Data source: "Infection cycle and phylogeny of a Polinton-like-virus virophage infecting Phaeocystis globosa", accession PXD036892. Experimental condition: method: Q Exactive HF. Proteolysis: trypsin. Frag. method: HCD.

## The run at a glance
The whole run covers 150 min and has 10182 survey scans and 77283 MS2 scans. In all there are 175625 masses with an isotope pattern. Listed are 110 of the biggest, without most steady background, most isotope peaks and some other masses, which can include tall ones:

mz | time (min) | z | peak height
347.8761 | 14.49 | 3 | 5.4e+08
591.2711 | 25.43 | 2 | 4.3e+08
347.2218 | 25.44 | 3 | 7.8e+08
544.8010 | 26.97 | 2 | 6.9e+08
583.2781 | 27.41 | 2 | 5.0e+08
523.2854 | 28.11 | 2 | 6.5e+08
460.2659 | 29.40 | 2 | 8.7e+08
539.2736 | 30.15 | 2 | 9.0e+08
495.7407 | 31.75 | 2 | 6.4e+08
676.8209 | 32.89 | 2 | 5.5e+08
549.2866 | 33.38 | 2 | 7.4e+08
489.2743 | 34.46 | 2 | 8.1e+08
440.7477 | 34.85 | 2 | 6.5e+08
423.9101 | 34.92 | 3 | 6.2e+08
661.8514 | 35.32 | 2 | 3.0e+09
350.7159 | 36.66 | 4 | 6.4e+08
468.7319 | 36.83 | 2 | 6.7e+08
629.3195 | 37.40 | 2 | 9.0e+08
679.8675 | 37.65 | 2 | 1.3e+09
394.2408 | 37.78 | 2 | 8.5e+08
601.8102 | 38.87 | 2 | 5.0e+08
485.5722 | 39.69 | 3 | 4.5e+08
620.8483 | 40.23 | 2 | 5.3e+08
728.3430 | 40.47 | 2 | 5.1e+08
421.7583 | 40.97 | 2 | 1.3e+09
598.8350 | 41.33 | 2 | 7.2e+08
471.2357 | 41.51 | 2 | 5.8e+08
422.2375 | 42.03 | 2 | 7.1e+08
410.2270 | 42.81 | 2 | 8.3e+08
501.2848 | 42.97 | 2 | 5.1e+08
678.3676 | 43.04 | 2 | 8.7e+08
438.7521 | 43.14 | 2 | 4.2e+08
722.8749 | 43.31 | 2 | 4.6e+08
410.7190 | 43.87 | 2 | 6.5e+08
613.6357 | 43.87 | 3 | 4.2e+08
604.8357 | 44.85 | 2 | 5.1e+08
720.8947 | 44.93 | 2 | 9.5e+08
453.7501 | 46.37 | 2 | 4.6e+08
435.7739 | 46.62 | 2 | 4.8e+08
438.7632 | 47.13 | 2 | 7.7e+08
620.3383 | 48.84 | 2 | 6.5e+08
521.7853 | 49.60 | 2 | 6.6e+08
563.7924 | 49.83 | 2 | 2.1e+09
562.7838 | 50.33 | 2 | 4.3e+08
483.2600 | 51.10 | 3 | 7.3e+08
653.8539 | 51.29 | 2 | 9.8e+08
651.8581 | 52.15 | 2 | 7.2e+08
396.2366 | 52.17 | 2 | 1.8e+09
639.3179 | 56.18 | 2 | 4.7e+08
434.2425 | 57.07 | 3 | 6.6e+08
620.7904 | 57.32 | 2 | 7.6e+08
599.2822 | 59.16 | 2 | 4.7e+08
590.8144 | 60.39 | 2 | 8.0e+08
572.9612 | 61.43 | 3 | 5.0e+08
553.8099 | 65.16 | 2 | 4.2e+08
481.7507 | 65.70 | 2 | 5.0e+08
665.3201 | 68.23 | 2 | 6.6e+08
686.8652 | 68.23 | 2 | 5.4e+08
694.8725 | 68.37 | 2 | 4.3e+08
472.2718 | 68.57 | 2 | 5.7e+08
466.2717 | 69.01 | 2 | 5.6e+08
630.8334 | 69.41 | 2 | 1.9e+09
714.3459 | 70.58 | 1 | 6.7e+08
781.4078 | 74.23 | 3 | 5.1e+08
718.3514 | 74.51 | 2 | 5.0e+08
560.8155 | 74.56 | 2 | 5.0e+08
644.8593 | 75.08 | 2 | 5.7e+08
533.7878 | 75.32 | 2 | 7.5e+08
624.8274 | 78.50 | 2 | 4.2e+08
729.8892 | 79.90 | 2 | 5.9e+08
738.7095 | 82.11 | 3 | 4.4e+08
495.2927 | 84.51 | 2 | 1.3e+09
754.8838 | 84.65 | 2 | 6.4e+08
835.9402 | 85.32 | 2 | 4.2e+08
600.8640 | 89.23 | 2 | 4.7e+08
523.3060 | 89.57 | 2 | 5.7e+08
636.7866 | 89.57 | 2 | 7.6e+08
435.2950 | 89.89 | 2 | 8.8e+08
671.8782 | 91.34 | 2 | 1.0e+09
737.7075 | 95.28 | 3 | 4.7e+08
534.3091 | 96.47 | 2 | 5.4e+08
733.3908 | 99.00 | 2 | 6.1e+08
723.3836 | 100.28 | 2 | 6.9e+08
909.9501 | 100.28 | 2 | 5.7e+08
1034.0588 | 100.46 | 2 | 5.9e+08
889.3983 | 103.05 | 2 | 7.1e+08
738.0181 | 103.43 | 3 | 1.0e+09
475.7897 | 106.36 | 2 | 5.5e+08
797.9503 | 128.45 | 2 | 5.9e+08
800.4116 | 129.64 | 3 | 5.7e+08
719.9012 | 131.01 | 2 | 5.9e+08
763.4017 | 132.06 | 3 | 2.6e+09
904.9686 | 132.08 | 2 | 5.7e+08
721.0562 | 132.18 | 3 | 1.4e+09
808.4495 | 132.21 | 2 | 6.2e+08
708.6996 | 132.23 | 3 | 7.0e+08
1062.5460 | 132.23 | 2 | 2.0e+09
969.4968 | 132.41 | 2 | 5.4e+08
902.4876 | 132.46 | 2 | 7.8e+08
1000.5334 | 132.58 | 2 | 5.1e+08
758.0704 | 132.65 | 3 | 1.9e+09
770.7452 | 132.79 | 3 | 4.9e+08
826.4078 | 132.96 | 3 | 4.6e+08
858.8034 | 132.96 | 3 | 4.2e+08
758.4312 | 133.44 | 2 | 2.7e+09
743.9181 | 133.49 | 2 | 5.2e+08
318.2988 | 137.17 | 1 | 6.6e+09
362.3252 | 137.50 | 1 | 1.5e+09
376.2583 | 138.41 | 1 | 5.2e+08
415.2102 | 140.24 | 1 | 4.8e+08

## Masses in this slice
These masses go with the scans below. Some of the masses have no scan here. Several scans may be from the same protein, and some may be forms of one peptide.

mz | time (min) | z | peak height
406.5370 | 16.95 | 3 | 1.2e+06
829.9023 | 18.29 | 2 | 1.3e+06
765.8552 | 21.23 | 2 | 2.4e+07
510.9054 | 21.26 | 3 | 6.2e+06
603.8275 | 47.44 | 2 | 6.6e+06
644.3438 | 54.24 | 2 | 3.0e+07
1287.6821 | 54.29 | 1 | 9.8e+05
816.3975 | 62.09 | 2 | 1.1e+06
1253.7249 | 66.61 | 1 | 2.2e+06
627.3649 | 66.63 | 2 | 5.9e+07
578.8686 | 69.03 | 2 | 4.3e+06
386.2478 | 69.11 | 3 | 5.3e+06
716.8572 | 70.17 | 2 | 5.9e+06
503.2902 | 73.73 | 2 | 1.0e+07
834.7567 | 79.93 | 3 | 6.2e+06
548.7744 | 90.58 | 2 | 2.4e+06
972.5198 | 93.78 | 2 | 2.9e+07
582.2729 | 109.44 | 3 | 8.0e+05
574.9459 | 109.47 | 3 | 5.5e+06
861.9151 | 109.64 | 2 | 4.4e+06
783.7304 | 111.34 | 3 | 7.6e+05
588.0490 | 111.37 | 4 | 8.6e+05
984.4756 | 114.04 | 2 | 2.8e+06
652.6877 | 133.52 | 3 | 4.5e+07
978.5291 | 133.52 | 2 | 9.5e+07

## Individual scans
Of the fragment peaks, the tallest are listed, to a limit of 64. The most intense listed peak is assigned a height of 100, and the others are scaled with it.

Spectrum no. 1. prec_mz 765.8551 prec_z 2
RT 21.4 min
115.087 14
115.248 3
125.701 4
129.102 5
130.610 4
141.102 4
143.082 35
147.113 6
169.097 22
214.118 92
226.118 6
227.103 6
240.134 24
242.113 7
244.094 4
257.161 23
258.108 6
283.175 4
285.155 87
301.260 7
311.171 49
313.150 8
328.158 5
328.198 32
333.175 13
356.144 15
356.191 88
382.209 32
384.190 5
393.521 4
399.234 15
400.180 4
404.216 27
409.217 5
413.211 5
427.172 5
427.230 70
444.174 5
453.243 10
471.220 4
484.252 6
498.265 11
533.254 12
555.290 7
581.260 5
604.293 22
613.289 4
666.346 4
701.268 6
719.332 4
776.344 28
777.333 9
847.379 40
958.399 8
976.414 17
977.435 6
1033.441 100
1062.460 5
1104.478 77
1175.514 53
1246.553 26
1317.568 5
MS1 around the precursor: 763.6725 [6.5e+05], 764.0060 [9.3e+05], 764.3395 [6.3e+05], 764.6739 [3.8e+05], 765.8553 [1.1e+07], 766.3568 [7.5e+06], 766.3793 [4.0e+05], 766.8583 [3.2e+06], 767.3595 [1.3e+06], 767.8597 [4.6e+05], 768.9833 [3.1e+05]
Interpreted peaks: none
Candidate sequences: no reliable match

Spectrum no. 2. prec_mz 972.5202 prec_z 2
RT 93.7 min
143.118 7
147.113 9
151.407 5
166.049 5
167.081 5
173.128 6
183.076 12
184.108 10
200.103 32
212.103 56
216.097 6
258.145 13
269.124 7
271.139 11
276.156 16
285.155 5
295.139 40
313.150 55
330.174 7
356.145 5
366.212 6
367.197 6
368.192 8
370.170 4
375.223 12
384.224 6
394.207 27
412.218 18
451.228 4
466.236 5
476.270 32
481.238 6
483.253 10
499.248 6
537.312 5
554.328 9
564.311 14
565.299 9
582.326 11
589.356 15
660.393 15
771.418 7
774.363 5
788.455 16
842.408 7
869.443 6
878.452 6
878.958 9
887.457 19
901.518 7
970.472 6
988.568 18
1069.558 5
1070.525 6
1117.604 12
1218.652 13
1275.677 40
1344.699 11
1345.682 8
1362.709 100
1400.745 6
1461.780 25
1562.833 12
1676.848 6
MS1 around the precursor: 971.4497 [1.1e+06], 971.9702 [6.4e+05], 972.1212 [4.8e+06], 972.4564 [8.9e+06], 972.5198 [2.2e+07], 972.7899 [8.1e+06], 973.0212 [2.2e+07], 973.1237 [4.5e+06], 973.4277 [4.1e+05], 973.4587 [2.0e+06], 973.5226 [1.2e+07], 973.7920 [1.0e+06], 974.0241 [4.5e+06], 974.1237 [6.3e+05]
Interpreted peaks: a2 = 143.118 | int PNT-H2O = 295.139 | int PNT = 313.150 | y3 = 375.223 | int PNTV = 412.218 | b5-NH3 = 466.236 | b5 = 483.253 | int PNTVS = 499.248 | a6 = 554.328 | b6-H2O = 564.311 | b6-NH3 = 565.299 | b6 = 582.326 | y17-H2O++ = 878.452 | y17-NH3++ = 878.958 | y17++ = 887.457 | y8 = 901.518 | y9 = 988.568 | y10 = 1117.604 | y11 = 1218.652 | y12 = 1275.677 | y13-H2O = 1344.699 | y13-NH3 = 1345.682 | y13 = 1362.709 | y14 = 1461.780 | y15 = 1562.833 | y16 = 1676.848
Candidate sequences:
* GLPNTVSGTESTQALLAE(me)K(me) (weak)

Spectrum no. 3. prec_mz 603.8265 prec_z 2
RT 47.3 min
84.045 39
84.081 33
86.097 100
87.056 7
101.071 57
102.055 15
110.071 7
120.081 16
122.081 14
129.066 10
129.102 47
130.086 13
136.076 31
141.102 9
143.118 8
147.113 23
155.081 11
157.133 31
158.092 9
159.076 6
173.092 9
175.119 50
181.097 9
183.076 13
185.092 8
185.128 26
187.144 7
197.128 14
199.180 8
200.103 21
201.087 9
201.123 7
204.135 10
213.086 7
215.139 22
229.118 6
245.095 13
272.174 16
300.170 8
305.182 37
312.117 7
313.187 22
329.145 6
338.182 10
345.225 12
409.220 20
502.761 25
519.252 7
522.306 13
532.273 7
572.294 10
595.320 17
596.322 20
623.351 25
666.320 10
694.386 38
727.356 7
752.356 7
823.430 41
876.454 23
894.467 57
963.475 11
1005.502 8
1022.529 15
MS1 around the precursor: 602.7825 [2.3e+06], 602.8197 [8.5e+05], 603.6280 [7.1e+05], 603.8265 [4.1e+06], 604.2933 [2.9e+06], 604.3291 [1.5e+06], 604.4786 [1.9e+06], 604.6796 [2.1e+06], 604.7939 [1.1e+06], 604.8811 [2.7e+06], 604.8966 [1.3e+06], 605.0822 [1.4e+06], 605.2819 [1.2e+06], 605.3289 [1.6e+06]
Interpreted peaks: Imm-E-H2O = 84.045 | Imm-L/I = 86.097 | Imm-Q = 101.071 | Imm-E = 102.055 | Imm-Y = 136.076 | int AT-H2O = 155.081 | a2 = 157.133 | y1-NH3 = 158.092 | int AT = 173.092 | y1 = 175.119 | int AE-H2O = 183.076 | b2 = 185.128 | int TL-CO = 187.144 | int TL-H2O = 197.128 | int AQ = 200.103 | int AE = 201.087 | int TL = 215.139 | b3 = 313.187 | int QAE = 329.145 | y2 = 338.182 | y3 = 409.220 | y9-H2O++ = 502.761 | y4 = 522.306 | prec-NH3++ = 595.320 | y5 = 623.351 | y6 = 694.386 | y7 = 823.430 | y8-H2O = 876.454 | y8 = 894.467 | y9-NH3 = 1005.502 | y9 = 1022.529
Candidate sequences:
* LAQAEATLAYR (very strong)

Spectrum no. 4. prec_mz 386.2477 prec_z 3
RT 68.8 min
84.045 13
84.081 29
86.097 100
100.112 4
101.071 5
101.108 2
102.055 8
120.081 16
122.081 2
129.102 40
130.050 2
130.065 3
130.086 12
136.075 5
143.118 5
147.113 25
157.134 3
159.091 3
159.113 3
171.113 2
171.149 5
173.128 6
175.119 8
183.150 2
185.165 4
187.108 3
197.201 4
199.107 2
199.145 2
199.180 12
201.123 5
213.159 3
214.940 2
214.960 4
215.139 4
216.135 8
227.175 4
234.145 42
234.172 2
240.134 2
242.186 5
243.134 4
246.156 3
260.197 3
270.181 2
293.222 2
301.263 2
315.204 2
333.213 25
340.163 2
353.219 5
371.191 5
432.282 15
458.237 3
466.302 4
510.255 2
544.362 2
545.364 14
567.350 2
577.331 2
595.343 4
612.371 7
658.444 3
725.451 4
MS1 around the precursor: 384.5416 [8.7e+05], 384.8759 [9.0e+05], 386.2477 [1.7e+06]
Interpreted peaks: Imm-E-H2O = 84.045 | Imm-K-NH3 = 84.081 | Imm-L/I = 86.097 | Imm-Q = 101.071 | Imm-K = 101.108 | Imm-E = 102.055 | y1-H2O = 129.102 | y1-NH3 = 130.086 | y1 = 147.113 | int VS-CO = 159.113 | int VV-CO = 171.149 | int LV-CO = 185.165 | int VS = 187.108 | int VV = 199.145 | int LV = 213.159 | int LE-CO = 215.139 | y2-H2O = 216.135 | y2 = 234.145 | b2 = 242.186 | int LE = 243.134 | y3-H2O = 315.204 | y3 = 333.213 | int LEQ = 371.191 | y4 = 432.282 | b4-H2O = 466.302 | y5 = 545.364 | b5-NH3 = 595.343 | b5 = 612.371 | b6 = 725.451
Candidate sequences:
* LKLEQLVVSK (very strong)

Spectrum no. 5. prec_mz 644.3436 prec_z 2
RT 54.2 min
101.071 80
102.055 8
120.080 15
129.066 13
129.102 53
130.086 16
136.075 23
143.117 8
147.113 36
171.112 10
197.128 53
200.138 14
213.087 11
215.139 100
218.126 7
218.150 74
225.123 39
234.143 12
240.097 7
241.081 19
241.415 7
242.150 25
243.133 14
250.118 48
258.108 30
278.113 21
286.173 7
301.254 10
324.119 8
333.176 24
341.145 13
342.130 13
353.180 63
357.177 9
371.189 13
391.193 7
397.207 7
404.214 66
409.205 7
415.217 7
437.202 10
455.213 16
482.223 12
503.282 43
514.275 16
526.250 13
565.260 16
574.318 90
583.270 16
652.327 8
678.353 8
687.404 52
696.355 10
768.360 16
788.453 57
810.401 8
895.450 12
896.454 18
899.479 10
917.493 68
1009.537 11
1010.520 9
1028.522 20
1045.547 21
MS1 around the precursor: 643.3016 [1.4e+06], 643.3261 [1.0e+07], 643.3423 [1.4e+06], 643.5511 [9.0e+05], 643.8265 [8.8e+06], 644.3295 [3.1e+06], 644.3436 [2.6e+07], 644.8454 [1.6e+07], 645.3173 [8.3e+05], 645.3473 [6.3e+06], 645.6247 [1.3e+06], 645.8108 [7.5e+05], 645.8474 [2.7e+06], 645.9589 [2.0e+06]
Interpreted peaks: Imm-Q = 101.071 | a1 = 102.055 | y1-H2O = 129.102 | y1-NH3 = 130.086 | int AV-CO = 143.117 | y1 = 147.113 | int AV = 171.112 | y2-H2O = 200.138 | a2 = 215.139 | y2 = 218.150 | b2-H2O = 225.123 | int QE-H2O = 240.097 | int LQ = 242.150 | b2 = 243.133 | int QE = 258.108 | y3 = 333.176 | b3-H2O = 353.180 | int AVAD = 357.177 | b3 = 371.189 | y4 = 404.214 | int ETLA = 415.217 | b4-H2O = 482.223 | y5 = 503.282 | y10-H2O++ = 514.275 | y6 = 574.318 | b5-H2O = 583.270 | y7 = 687.404 | b6-H2O = 696.355 | y8 = 788.453 | y9-H2O = 899.479 | y9 = 917.493 | y10-NH3 = 1028.522 | y10 = 1045.547
Candidate sequences:
* ELQETLAVADAK (very strong)

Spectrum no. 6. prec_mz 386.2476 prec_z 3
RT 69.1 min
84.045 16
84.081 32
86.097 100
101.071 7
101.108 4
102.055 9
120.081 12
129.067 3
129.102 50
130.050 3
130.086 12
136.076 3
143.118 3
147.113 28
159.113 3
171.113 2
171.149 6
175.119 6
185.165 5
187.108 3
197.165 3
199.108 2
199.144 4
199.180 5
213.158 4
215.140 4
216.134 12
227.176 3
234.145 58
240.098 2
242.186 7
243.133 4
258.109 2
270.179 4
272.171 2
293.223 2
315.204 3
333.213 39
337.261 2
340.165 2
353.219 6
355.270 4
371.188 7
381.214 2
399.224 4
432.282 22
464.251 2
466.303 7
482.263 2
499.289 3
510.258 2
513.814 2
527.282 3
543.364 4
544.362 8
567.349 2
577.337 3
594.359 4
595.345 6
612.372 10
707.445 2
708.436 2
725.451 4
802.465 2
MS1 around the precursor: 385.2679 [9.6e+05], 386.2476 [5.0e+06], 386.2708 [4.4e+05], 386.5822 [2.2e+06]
The same precursor as scan 4 and at about the same time. The peaks in common include that scan's b2, b5, b6, y1, y2, y3 and y4.
Interpreted peaks: Imm-E-H2O = 84.045 | Imm-K-NH3 = 84.081 | Imm-L/I = 86.097 | Imm-Q = 101.071 | Imm-K = 101.108 | Imm-E = 102.055 | y1-H2O = 129.102 | y1-NH3 = 130.086 | y1 = 147.113 | int VS-CO = 159.113 | int VV-CO = 171.149 | int LV-CO = 185.165 | int VS = 187.108 | int VV = 199.144 | int LV = 213.158 | int LE-CO = 215.140 | y2-H2O = 216.134 | y2 = 234.145 | int EQ-H2O = 240.098 | b2 = 242.186 | int LE = 243.133 | int EQ = 258.109 | y3-H2O = 315.204 | y3 = 333.213 | b3-H2O = 337.261 | b3 = 355.270 | y4 = 432.282 | b4-H2O = 466.303 | int KLEQ = 499.289 | y9-NH3++ = 513.814 | b5-H2O = 594.359 | b5-NH3 = 595.345 | b5 = 612.372 | b6-H2O = 707.445 | b6 = 725.451 | y7 = 802.465
Candidate sequences:
* LKLEQLVVSK (very strong)

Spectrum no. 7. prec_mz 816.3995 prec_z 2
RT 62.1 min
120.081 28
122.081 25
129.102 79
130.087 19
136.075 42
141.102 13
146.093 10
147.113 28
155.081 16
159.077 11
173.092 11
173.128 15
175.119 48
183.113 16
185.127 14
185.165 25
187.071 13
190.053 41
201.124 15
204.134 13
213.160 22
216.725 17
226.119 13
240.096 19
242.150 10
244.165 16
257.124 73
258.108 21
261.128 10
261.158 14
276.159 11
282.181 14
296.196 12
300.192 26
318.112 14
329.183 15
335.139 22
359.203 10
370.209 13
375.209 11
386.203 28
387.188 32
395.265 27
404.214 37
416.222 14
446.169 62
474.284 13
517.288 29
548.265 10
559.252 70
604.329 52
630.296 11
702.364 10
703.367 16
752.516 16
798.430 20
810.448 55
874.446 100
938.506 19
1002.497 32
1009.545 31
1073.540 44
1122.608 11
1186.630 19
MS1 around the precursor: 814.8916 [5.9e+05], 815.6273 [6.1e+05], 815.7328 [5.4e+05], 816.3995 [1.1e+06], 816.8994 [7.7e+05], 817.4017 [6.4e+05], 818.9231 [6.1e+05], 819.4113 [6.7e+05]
Interpreted peaks: y1 = 175.119 | b1 = 190.053 | b2 = 318.112 | y3 = 359.203 | int QQL = 370.209 | y4 = 416.222 | b3 = 446.169 | b4 = 559.252 | b5 = 630.296 | y8-CH4SO = 810.448 | y8 = 874.446 | y9-CH4SO = 938.506 | y9 = 1002.497 | y10-CH4SO = 1009.545 | y10 = 1073.540 | y11 = 1186.630
Candidate sequences:
* (ac)-M(ox)QQLAQPLM(ox)TGPSR (very strong)

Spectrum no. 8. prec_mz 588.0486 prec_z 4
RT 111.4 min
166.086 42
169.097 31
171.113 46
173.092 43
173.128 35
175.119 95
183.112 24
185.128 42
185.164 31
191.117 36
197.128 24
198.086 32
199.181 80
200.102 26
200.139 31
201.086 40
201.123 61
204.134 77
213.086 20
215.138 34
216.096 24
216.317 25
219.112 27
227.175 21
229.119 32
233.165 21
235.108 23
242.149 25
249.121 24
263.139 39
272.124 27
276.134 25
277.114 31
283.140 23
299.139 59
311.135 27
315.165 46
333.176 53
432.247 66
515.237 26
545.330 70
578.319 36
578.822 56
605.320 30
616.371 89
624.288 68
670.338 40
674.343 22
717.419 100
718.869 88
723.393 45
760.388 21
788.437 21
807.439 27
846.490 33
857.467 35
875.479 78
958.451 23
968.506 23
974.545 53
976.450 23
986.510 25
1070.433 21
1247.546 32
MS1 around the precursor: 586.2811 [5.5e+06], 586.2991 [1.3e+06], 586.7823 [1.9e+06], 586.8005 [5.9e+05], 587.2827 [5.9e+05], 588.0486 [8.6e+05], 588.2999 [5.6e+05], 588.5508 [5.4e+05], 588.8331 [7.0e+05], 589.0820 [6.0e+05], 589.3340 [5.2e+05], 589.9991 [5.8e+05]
Interpreted peaks: a2 = 191.117 | y2 = 204.134 | b2 = 219.112 | int AEA = 272.124 | y3-H2O = 315.165 | y3 = 333.176 | y4 = 432.247 | b9-H2O++ = 515.237 | y5 = 545.330 | y12-H2O++ = 578.319 | y12-NH3++ = 578.822 | y6 = 616.371 | b11++ = 624.288 | y7 = 717.419 | b6 = 760.388 | y8 = 788.437 | y9-H2O = 857.467 | y9 = 875.479 | b8-H2O = 958.451 | b8 = 976.450 | y10-NH3 = 986.510 | b11 = 1247.546
Candidate sequences:
* AFHKFEDTAEAVQSATALVEGK (very strong)

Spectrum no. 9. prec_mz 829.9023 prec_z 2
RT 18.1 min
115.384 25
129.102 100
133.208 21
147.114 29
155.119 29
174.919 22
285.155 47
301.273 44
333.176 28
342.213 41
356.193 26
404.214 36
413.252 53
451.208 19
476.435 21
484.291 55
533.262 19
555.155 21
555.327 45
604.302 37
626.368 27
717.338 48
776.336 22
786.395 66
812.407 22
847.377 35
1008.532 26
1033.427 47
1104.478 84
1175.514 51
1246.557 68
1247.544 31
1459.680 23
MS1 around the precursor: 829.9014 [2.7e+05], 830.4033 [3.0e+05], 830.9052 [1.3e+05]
Interpreted peaks: none
Candidate sequences: no confident match

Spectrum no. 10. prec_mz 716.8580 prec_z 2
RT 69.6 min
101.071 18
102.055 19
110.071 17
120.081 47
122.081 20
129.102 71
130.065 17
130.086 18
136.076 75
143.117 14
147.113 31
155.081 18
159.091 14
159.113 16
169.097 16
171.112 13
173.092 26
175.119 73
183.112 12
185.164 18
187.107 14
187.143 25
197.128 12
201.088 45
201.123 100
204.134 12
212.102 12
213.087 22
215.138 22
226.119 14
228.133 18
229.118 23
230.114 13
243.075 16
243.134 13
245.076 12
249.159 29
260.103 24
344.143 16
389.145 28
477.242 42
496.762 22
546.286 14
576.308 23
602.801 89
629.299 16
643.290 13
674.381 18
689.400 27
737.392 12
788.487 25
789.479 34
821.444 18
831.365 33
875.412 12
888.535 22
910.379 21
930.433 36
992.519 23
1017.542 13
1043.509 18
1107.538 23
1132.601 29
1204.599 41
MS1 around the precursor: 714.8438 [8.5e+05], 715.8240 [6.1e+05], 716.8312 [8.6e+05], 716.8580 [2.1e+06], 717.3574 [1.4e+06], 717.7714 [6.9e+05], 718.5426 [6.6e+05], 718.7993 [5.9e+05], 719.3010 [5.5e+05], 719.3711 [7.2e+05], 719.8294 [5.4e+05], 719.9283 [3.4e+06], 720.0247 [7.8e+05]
Interpreted peaks: none
Candidate sequences: unknown

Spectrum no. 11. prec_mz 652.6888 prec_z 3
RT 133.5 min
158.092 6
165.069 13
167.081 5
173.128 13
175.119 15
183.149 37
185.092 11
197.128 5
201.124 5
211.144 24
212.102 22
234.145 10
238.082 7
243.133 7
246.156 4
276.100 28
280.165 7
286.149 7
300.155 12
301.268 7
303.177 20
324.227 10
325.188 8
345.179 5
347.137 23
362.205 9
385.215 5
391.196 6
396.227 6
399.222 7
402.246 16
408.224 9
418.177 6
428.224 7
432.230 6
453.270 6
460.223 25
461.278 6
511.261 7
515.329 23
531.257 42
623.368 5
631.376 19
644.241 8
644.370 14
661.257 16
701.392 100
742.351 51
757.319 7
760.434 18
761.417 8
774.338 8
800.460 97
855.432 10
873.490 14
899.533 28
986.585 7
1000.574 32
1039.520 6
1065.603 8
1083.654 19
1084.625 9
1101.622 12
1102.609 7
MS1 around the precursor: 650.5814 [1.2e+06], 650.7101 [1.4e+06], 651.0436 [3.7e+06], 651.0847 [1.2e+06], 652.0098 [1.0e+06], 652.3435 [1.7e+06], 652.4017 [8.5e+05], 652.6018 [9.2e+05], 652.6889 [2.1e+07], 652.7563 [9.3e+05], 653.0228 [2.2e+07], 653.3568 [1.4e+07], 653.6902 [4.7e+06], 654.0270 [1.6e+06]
Interpreted peaks: y1-NH3 = 158.092 | int TV-CO = 173.128 | y1 = 175.119 | int TV = 201.124 | b2-CH4SO = 212.102 | int EL = 243.133 | y2 = 246.156 | b2 = 276.100 | y3-NH3 = 286.149 | int GEL = 300.155 | y3 = 303.177 | int PNL = 325.188 | b3 = 347.137 | y4-NH3 = 385.215 | int VGEL = 399.222 | y4 = 402.246 | b4 = 460.223 | y5 = 515.329 | b5 = 531.257 | y6 = 644.370 | y7 = 701.392 | b7 = 742.351 | y8 = 800.460 | b8 = 855.432 | y9 = 899.533 | y10 = 1000.574 | b10-H2O = 1039.520 | y11 = 1101.622
Candidate sequences:
* M(ox)QAIAPNLTTVVGELVGAR (very strong)

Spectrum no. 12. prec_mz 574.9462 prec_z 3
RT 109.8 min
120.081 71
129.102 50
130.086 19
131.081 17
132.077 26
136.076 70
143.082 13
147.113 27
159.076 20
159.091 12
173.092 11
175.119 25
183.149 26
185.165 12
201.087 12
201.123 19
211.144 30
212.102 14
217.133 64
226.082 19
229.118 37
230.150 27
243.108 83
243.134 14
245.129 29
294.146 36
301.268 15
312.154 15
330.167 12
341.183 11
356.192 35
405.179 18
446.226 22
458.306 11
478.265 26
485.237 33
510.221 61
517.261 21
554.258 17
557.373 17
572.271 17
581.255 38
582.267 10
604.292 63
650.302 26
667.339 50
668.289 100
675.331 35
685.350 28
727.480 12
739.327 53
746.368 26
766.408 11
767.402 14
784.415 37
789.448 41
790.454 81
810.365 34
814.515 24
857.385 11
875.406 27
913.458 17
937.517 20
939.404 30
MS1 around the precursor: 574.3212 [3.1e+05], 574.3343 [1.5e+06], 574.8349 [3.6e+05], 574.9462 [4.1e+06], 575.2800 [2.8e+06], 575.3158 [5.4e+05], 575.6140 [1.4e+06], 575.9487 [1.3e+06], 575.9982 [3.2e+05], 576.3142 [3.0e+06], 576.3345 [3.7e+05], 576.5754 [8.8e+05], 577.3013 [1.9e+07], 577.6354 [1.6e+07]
Interpreted peaks: y1-H2O = 129.102 | y1-NH3 = 130.086 | int AS-CO = 131.081 | int AA = 143.082 | y1 = 147.113 | int AS = 159.076 | int EA-CO = 173.092 | int EA = 201.087 | int SL = 201.123 | y3++ = 212.102 | b2-NH3 = 226.082 | int VE = 229.118 | y2-CH4SO = 230.150 | b2 = 243.108 | int IE = 243.134 | y2 = 294.146 | int IES-H2O = 312.154 | int IES = 330.167 | b3 = 356.192 | y3-H2O = 405.179 | y4-CH4SO = 446.226 | b4 = 485.237 | y4 = 510.221 | y5-CH4SO = 517.261 | b5-H2O = 554.258 | b5 = 572.271 | y5 = 581.255 | y6-CH4SO = 604.292 | b6-H2O = 667.339 | y6 = 668.289 | y7-CH4SO = 675.331 | b6 = 685.350 | y7 = 739.327 | y8-CH4SO = 746.368 | b7-H2O = 766.408 | b7-NH3 = 767.402 | b7 = 784.415 | y8 = 810.365 | y9-CH4SO = 875.406 | b8 = 913.458 | y9 = 939.404
Candidate sequences:
* NQIESLVEAASASEM(ox)K (very strong)

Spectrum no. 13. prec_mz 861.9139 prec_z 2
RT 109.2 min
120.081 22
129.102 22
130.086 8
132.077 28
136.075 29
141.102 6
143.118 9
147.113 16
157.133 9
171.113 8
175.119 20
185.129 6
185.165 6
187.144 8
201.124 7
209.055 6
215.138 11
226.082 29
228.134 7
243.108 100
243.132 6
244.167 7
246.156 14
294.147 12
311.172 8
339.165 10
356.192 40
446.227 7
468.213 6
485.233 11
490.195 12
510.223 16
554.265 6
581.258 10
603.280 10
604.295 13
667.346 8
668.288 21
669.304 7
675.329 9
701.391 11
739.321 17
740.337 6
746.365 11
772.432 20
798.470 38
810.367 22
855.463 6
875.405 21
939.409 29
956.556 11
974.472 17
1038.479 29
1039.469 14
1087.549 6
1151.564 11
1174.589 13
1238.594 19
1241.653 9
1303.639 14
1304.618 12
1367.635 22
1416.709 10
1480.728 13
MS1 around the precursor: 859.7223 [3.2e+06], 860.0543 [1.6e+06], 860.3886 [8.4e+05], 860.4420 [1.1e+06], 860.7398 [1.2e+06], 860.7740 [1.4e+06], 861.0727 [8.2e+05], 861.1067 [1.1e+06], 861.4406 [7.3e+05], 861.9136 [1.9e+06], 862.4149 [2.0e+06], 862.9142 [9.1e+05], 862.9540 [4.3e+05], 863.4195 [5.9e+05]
Same neutral mass as scan 12, at another charge. The peaks in common include scan 12's y1, y2, y4, y5, y6, y7, y8 and y9.
Interpreted peaks: y1-H2O = 129.102 | y1-NH3 = 130.086 | y1 = 147.113 | int SL = 201.124 | int IE-CO = 215.138 | b2-NH3 = 226.082 | b2 = 243.108 | int IE = 243.132 | y2 = 294.147 | b3-NH3 = 339.165 | b3 = 356.192 | y4-CH4SO = 446.227 | b4-NH3 = 468.213 | b4 = 485.233 | y4 = 510.223 | y5 = 581.258 | y6-CH4SO = 604.295 | b6-H2O = 667.346 | y6 = 668.288 | y7-CH4SO = 675.329 | y7 = 739.321 | y8-CH4SO = 746.365 | y8 = 810.367 | y9-CH4SO = 875.405 | y9 = 939.409 | y10-CH4SO = 974.472 | y10 = 1038.479 | y11 = 1151.564 | y12-CH4SO = 1174.589 | y12 = 1238.594 | y13-CH4SO = 1303.639 | y13 = 1367.635 | y14 = 1480.728
Candidate sequences:
* NQIESLVEAASASEM(ox)K (very strong)

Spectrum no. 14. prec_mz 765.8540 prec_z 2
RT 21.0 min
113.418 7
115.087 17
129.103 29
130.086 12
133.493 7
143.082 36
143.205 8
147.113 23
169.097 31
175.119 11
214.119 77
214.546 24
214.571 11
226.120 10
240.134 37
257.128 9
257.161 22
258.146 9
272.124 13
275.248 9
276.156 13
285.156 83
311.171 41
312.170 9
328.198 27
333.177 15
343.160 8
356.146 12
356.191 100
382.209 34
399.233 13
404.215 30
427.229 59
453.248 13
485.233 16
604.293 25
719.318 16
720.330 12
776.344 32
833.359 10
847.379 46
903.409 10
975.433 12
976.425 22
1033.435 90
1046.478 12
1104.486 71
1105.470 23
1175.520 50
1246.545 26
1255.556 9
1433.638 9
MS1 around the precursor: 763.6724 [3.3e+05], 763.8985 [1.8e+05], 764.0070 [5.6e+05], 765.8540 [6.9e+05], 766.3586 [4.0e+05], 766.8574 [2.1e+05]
Interpreted peaks: none
Candidate sequences: unknown

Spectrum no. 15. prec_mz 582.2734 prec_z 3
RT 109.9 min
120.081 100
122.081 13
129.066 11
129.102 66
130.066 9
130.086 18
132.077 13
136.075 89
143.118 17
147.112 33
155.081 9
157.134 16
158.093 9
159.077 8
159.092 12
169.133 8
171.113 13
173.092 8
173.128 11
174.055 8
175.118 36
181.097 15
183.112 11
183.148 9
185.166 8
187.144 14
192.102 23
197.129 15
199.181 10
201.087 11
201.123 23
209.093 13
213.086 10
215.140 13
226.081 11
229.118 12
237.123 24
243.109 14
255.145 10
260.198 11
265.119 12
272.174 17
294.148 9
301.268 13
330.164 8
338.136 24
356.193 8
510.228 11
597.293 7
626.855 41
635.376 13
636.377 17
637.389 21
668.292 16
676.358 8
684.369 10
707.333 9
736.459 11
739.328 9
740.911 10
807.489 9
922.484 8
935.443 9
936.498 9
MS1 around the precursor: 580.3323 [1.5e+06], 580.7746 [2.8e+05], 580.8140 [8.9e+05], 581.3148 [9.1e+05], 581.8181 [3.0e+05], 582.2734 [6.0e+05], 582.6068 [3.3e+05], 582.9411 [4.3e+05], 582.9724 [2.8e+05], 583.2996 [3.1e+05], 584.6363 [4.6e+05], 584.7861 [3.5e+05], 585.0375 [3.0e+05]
Interpreted peaks: y1-H2O = 129.102 | y1-NH3 = 130.086 | y1 = 147.112 | b2-NH3 = 226.081 | b2 = 243.109 | y2 = 294.148 | b3 = 356.193 | y6 = 668.292 | b6 = 707.333 | y7 = 739.328 | b8 = 935.443
Candidate sequences:
* NQIESLVEAASASEM(ox)K, carrying a sodium ion in place of a proton (+21.982 Da) at an undetermined site (weak)

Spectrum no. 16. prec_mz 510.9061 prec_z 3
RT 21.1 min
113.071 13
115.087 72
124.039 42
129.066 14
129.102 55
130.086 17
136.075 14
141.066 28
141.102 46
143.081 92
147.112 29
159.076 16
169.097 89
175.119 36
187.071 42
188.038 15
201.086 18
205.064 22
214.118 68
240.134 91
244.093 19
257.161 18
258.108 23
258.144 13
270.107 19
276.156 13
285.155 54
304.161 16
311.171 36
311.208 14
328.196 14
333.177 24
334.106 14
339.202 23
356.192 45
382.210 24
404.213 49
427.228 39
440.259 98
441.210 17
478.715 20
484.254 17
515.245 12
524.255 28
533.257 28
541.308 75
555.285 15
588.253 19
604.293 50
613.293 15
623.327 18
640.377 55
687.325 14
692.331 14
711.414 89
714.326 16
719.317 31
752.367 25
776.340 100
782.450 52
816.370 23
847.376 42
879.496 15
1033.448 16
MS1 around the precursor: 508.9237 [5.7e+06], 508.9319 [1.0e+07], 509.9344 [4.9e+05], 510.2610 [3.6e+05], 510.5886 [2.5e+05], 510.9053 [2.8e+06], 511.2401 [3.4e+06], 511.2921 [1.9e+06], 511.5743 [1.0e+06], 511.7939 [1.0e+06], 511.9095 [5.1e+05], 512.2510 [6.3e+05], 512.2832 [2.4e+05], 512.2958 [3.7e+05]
Interpreted peaks: none
Candidate sequences: no peptide assigned

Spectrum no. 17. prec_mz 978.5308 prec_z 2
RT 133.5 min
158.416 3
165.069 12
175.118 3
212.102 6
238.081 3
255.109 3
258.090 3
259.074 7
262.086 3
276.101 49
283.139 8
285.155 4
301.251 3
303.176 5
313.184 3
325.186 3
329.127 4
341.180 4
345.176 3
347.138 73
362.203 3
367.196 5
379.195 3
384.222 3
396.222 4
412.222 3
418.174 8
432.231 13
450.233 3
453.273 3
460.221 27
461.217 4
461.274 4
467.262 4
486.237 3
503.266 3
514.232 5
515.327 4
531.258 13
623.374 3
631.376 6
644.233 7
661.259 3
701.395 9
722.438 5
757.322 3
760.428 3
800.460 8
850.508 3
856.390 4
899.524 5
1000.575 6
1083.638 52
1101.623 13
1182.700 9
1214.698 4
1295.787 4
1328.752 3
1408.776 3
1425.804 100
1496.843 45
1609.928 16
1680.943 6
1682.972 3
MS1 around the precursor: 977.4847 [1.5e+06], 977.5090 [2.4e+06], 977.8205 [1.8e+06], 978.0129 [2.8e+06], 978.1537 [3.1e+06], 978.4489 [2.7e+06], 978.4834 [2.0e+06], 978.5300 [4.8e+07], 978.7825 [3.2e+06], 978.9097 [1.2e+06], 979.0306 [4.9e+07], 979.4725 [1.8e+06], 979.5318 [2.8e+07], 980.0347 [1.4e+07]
Same neutral mass as scan 11, at another charge and at about the same time. Shared peaks include scan 11's y1, y3, y5, y7, y8, y9, y10 and y11.
Interpreted peaks: y1 = 175.118 | b2-CH4SO = 212.102 | b2-H2O = 258.090 | b2-NH3 = 259.074 | b2 = 276.101 | b3-CH4SO = 283.139 | y3 = 303.176 | int QAI = 313.184 | int PNL = 325.186 | b3-H2O = 329.127 | b3 = 347.138 | int QAIA = 384.222 | b4-CH4SO = 396.222 | b4 = 460.221 | b5-CH4SO = 467.262 | a5 = 503.266 | b5-NH3 = 514.232 | y5 = 515.327 | b5 = 531.258 | y7 = 701.395 | y8 = 800.460 | y9 = 899.524 | y10 = 1000.575 | y11 = 1101.623 | y12 = 1214.698 | y13 = 1328.752 | y14-NH3 = 1408.776 | y14 = 1425.804 | y15 = 1496.843 | y16 = 1609.928 | y17 = 1680.943
Candidate sequences:
* M(ox)QAIAPNLTTVVGELVGAR (very strong)

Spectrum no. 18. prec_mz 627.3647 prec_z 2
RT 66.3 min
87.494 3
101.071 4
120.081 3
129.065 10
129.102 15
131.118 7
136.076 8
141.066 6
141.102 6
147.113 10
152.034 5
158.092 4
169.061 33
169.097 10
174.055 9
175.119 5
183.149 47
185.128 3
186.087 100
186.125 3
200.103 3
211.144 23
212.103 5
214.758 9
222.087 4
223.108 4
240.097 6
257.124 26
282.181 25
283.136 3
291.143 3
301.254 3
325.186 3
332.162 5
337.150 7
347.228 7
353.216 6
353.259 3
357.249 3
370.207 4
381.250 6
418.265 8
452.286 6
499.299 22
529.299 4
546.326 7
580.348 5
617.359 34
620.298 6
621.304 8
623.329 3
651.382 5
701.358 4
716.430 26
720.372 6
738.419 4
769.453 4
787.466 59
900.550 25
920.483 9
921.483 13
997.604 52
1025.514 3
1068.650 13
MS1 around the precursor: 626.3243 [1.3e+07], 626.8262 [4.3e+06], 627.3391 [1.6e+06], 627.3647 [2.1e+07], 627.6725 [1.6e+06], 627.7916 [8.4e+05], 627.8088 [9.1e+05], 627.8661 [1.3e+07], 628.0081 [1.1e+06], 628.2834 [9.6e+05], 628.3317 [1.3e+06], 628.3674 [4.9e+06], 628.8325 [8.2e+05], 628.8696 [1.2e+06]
Interpreted peaks: Imm-Q = 101.071 | y1-H2O = 129.102 | int AP-CO = 141.102 | y1 = 147.113 | a2 = 158.092 | b2-NH3 = 169.061 | int AP = 169.097 | int PL-CO = 183.149 | int LA = 185.128 | b2 = 186.087 | int QA = 200.103 | int PL = 211.144 | b3-NH3 = 240.097 | b3 = 257.124 | int APL = 282.181 | b4-NH3 = 337.150 | y3 = 347.228 | int APLA = 353.216 | int AVAQ = 370.207 | int PLAV = 381.250 | y4 = 418.265 | int PLAVA = 452.286 | y5-NH3 = 529.299 | y5 = 546.326 | int PLAVAQ = 580.348 | y6 = 617.359 | y7 = 716.430 | y8-H2O = 769.453 | y8 = 787.466 | y9 = 900.550 | y10 = 997.604 | y11 = 1068.650
Candidate sequences:
* GQAPLAVAQASLK (very strong)

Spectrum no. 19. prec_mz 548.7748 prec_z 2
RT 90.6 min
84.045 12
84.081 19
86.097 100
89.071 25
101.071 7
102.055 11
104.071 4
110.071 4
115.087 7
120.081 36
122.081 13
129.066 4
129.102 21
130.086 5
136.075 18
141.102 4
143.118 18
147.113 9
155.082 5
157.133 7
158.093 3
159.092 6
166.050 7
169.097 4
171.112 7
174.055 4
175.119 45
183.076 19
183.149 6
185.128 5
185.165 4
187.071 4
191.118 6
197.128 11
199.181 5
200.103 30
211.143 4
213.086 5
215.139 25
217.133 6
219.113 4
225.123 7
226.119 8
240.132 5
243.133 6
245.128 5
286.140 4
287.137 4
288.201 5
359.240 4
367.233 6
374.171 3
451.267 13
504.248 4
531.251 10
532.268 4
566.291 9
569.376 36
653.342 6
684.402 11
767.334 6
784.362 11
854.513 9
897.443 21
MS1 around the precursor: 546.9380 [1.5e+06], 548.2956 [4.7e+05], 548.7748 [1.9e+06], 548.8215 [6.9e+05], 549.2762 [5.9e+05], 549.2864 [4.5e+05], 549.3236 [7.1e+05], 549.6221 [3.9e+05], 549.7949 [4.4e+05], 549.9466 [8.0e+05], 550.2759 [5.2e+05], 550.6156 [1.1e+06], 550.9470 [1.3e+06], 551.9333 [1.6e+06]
Interpreted peaks: Imm-Q-NH3 = 84.045 | Imm-L/I = 86.097 | Imm-Q = 101.071 | Imm-Y = 136.075 | y1-NH3 = 158.093 | Imm-W = 159.092 | y1 = 175.119 | b2-NH3 = 183.076 | b2 = 200.103 | y2 = 288.201 | y3 = 451.267 | y7-H2O++ = 504.248 | b4 = 531.251 | y4 = 566.291 | y5-NH3 = 767.334 | y5 = 784.362 | y6 = 897.443
Candidate sequences:
* AQLW(diox)DYLR (strong)

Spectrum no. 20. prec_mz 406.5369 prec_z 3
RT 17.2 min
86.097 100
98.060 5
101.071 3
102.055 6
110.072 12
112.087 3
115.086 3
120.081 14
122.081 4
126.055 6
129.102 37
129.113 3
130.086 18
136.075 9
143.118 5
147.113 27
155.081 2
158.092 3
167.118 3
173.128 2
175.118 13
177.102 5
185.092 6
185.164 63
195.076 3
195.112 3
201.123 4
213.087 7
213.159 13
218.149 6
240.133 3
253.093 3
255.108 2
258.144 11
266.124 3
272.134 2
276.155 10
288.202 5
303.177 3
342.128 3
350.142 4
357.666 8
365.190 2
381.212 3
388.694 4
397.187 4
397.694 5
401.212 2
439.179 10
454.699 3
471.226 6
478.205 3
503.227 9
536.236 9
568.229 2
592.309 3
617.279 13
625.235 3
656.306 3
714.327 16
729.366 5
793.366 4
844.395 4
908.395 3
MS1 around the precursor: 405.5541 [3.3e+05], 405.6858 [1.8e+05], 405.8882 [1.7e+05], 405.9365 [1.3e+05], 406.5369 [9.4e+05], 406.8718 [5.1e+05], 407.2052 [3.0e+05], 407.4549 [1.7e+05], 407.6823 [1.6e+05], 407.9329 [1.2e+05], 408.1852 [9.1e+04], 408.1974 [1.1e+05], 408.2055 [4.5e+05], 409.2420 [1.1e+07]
Interpreted peaks: Imm-L/I = 86.097 | Imm-Q = 101.071 | Imm-H = 110.072 | y1-H2O = 129.102 | y1-NH3 = 130.086 | Imm-Y = 136.075 | y1 = 147.113 | int PD-CO = 185.092 | a2 = 185.164 | y2-NH3 = 201.123 | int PD = 213.087 | b2 = 213.159 | y2 = 218.149 | int DH = 253.093 | int HQ = 266.124 | y3 = 381.212 | y6++ = 397.187 | y7++ = 454.699 | y8-CH4SO++ = 471.226 | int PDHQ = 478.205 | y8++ = 503.227 | y5-CH4SO = 592.309 | int PDHQM(ox) = 625.235 | y5 = 656.306 | y6-CH4SO = 729.366 | y6 = 793.366 | y7-CH4SO = 844.395 | y7 = 908.395
Candidate sequences:
* IVPDHQM(ox)YAK (very strong)

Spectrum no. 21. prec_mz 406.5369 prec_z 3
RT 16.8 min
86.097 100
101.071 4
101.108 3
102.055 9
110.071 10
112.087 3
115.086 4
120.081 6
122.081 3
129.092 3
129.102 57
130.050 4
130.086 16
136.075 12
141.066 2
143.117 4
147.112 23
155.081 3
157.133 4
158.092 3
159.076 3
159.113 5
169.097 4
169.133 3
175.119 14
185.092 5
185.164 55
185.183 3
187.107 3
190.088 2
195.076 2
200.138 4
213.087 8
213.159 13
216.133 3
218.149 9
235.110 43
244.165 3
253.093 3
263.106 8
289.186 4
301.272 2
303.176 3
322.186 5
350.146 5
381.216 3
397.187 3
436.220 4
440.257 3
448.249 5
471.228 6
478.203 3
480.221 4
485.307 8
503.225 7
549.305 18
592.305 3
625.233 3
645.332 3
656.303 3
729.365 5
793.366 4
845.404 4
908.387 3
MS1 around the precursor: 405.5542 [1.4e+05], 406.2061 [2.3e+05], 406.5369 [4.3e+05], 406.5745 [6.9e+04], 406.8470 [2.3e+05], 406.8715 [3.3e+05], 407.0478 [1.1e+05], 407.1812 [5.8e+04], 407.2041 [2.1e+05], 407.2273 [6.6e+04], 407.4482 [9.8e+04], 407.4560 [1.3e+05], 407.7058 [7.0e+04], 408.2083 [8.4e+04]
The same precursor as scan 20 and at about the same time. Recurring here: that scan's y1, y2, y3, y5, y6, y6++, y7 and y8++.
Interpreted peaks: Imm-L/I = 86.097 | Imm-Q = 101.071 | Imm-K = 101.108 | Imm-H = 110.071 | y1-H2O = 129.102 | y1-NH3 = 130.086 | Imm-Y = 136.075 | y1 = 147.112 | int PD-CO = 185.092 | a2 = 185.164 | y2-H2O = 200.138 | int PD = 213.087 | b2 = 213.159 | y2 = 218.149 | int DH = 253.093 | int PDH = 350.146 | y3 = 381.216 | y6++ = 397.187 | y8-CH4SO++ = 471.228 | int PDHQ = 478.203 | y8++ = 503.225 | y5-CH4SO = 592.305 | y5 = 656.303 | y6-CH4SO = 729.365 | y6 = 793.366 | y7 = 908.387
Candidate sequences:
* IVPDHQM(ox)YAK (very strong)

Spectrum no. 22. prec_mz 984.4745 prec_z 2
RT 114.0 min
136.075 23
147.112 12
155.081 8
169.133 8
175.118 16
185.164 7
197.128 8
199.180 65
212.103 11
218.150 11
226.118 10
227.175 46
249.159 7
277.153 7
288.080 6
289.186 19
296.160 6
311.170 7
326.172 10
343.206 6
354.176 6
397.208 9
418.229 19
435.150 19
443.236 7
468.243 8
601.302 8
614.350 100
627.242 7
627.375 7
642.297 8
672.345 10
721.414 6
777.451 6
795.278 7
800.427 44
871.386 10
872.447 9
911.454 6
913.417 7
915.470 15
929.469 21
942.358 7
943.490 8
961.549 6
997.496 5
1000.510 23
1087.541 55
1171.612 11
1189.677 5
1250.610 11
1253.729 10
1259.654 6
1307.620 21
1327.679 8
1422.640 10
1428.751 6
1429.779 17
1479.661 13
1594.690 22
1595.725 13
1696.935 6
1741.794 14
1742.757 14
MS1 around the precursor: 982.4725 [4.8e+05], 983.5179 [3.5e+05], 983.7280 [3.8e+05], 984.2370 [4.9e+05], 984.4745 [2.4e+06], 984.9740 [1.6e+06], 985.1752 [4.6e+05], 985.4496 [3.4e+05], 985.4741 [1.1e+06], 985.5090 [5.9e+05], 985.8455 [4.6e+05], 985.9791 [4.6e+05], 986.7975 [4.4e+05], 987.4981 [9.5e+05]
Interpreted peaks: Imm-Y = 136.075 | y1 = 147.112 | int PV-CO = 169.133 | int PV = 197.128 | a2 = 199.180 | y2 = 218.150 | b2 = 227.175 | int N(deam)GD = 288.080 | y3 = 289.186 | int PVE = 326.172 | int PVEA = 397.208 | y4 = 418.229 | int FN(deam)GD = 435.150 | int PVEAA = 468.243 | y6 = 614.350 | y7 = 800.427 | y16++ = 871.386 | y8-H2O = 911.454 | y8 = 929.469 | y9 = 1000.510 | y10 = 1087.541 | y11 = 1250.610 | y12 = 1307.620 | y13 = 1422.640 | y14 = 1479.661 | y15 = 1594.690
Candidate sequences:
* IIFN(deam)GDGYSAEWPVEAAK (very strong)

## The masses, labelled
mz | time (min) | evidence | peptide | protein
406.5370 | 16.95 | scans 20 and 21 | IVPDHQM(ox)YAK | Nop domain-containing protein (A0A7S0NG10)
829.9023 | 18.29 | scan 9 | not assigned | -
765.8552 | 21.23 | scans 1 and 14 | not assigned | -
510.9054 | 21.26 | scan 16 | not assigned | -
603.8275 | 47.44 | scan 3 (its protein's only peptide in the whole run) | LAQAEATLAYR | Uncharacterized protein (A0A7S0NE73) (rests on one peptide)
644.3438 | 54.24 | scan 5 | ELQETLAVADAK | Nop domain-containing protein (A0A7S0NG10)
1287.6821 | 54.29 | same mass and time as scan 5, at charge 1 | ELQETLAVADAK | Nop domain-containing protein (A0A7S0NG10)
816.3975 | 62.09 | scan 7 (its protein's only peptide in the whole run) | (ac)-M(ox)QQLAQPLM(ox)TGPSR | Vacuolar iron transporter 1.1 (A0A7S0F192) (rests on one peptide)
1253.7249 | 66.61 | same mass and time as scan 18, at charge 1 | GQAPLAVAQASLK | Glutamine synthetase C-terminal domain-containing protein (A0A7S0HZD1)
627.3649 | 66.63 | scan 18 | GQAPLAVAQASLK | Glutamine synthetase C-terminal domain-containing protein (A0A7S0HZD1)
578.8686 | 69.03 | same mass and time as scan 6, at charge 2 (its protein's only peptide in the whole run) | LKLEQLVVSK | Helicase C-terminal domain-containing protein (A0A7S0DZN6) (rests on one peptide)
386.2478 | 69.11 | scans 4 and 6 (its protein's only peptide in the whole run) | LKLEQLVVSK | Helicase C-terminal domain-containing protein (A0A7S0DZN6) (rests on one peptide)
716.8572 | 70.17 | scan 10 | not assigned | -
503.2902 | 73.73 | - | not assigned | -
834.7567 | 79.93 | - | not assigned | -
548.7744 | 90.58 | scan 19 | AQLW(diox)DYLR | Nop domain-containing protein (A0A7S0NG10)
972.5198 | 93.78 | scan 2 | GLPNTVSGTESTQALLAE(me)K(me) (uncertain) | Glutamine synthetase C-terminal domain-containing protein (A0A7S0HZD1), if the peptide is right
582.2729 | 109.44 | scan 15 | NQIESLVEAASASEM(ox)K plus a sodium ion in place of a proton (+21.982 Da), site not determined (only a guess) | Nop domain-containing protein (A0A7S0NG10), if the peptide is right
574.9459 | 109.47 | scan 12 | NQIESLVEAASASEM(ox)K | Nop domain-containing protein (A0A7S0NG10)
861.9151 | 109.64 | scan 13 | NQIESLVEAASASEM(ox)K | Nop domain-containing protein (A0A7S0NG10)
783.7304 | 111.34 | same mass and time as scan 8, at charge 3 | AFHKFEDTAEAVQSATALVEGK | Nop domain-containing protein (A0A7S0NG10)
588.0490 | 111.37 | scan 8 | AFHKFEDTAEAVQSATALVEGK | Nop domain-containing protein (A0A7S0NG10)
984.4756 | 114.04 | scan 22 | IIFN(deam)GDGYSAEWPVEAAK | Glutamine synthetase C-terminal domain-containing protein (A0A7S0HZD1)
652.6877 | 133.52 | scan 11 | M(ox)QAIAPNLTTVVGELVGAR | Nop domain-containing protein (A0A7S0NG10)
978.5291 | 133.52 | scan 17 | M(ox)QAIAPNLTTVVGELVGAR | Nop domain-containing protein (A0A7S0NG10)

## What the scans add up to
- Scans 5, 8, 11, 12, 13, 17, 19, 20 and 21: 6 peptides of Nop domain-containing protein (PANT1444_LOCUS20872, A0A7S0NG10, Phaeocystis antarctica). These scans cover residues 46-67, 84-95, 123-138, 199-208, 271-278 and 281-299 of its 506 residues. Scan 15 may belong here too.
- Scans 18 and 22: 2 peptides of Glutamine synthetase C-terminal domain-containing protein (PANT1444_LOCUS18541, A0A7S0HZD1, Phaeocystis antarctica). These scans cover residues 3-15 and 20-37 of its 118 residues. Scan 2 may belong here too.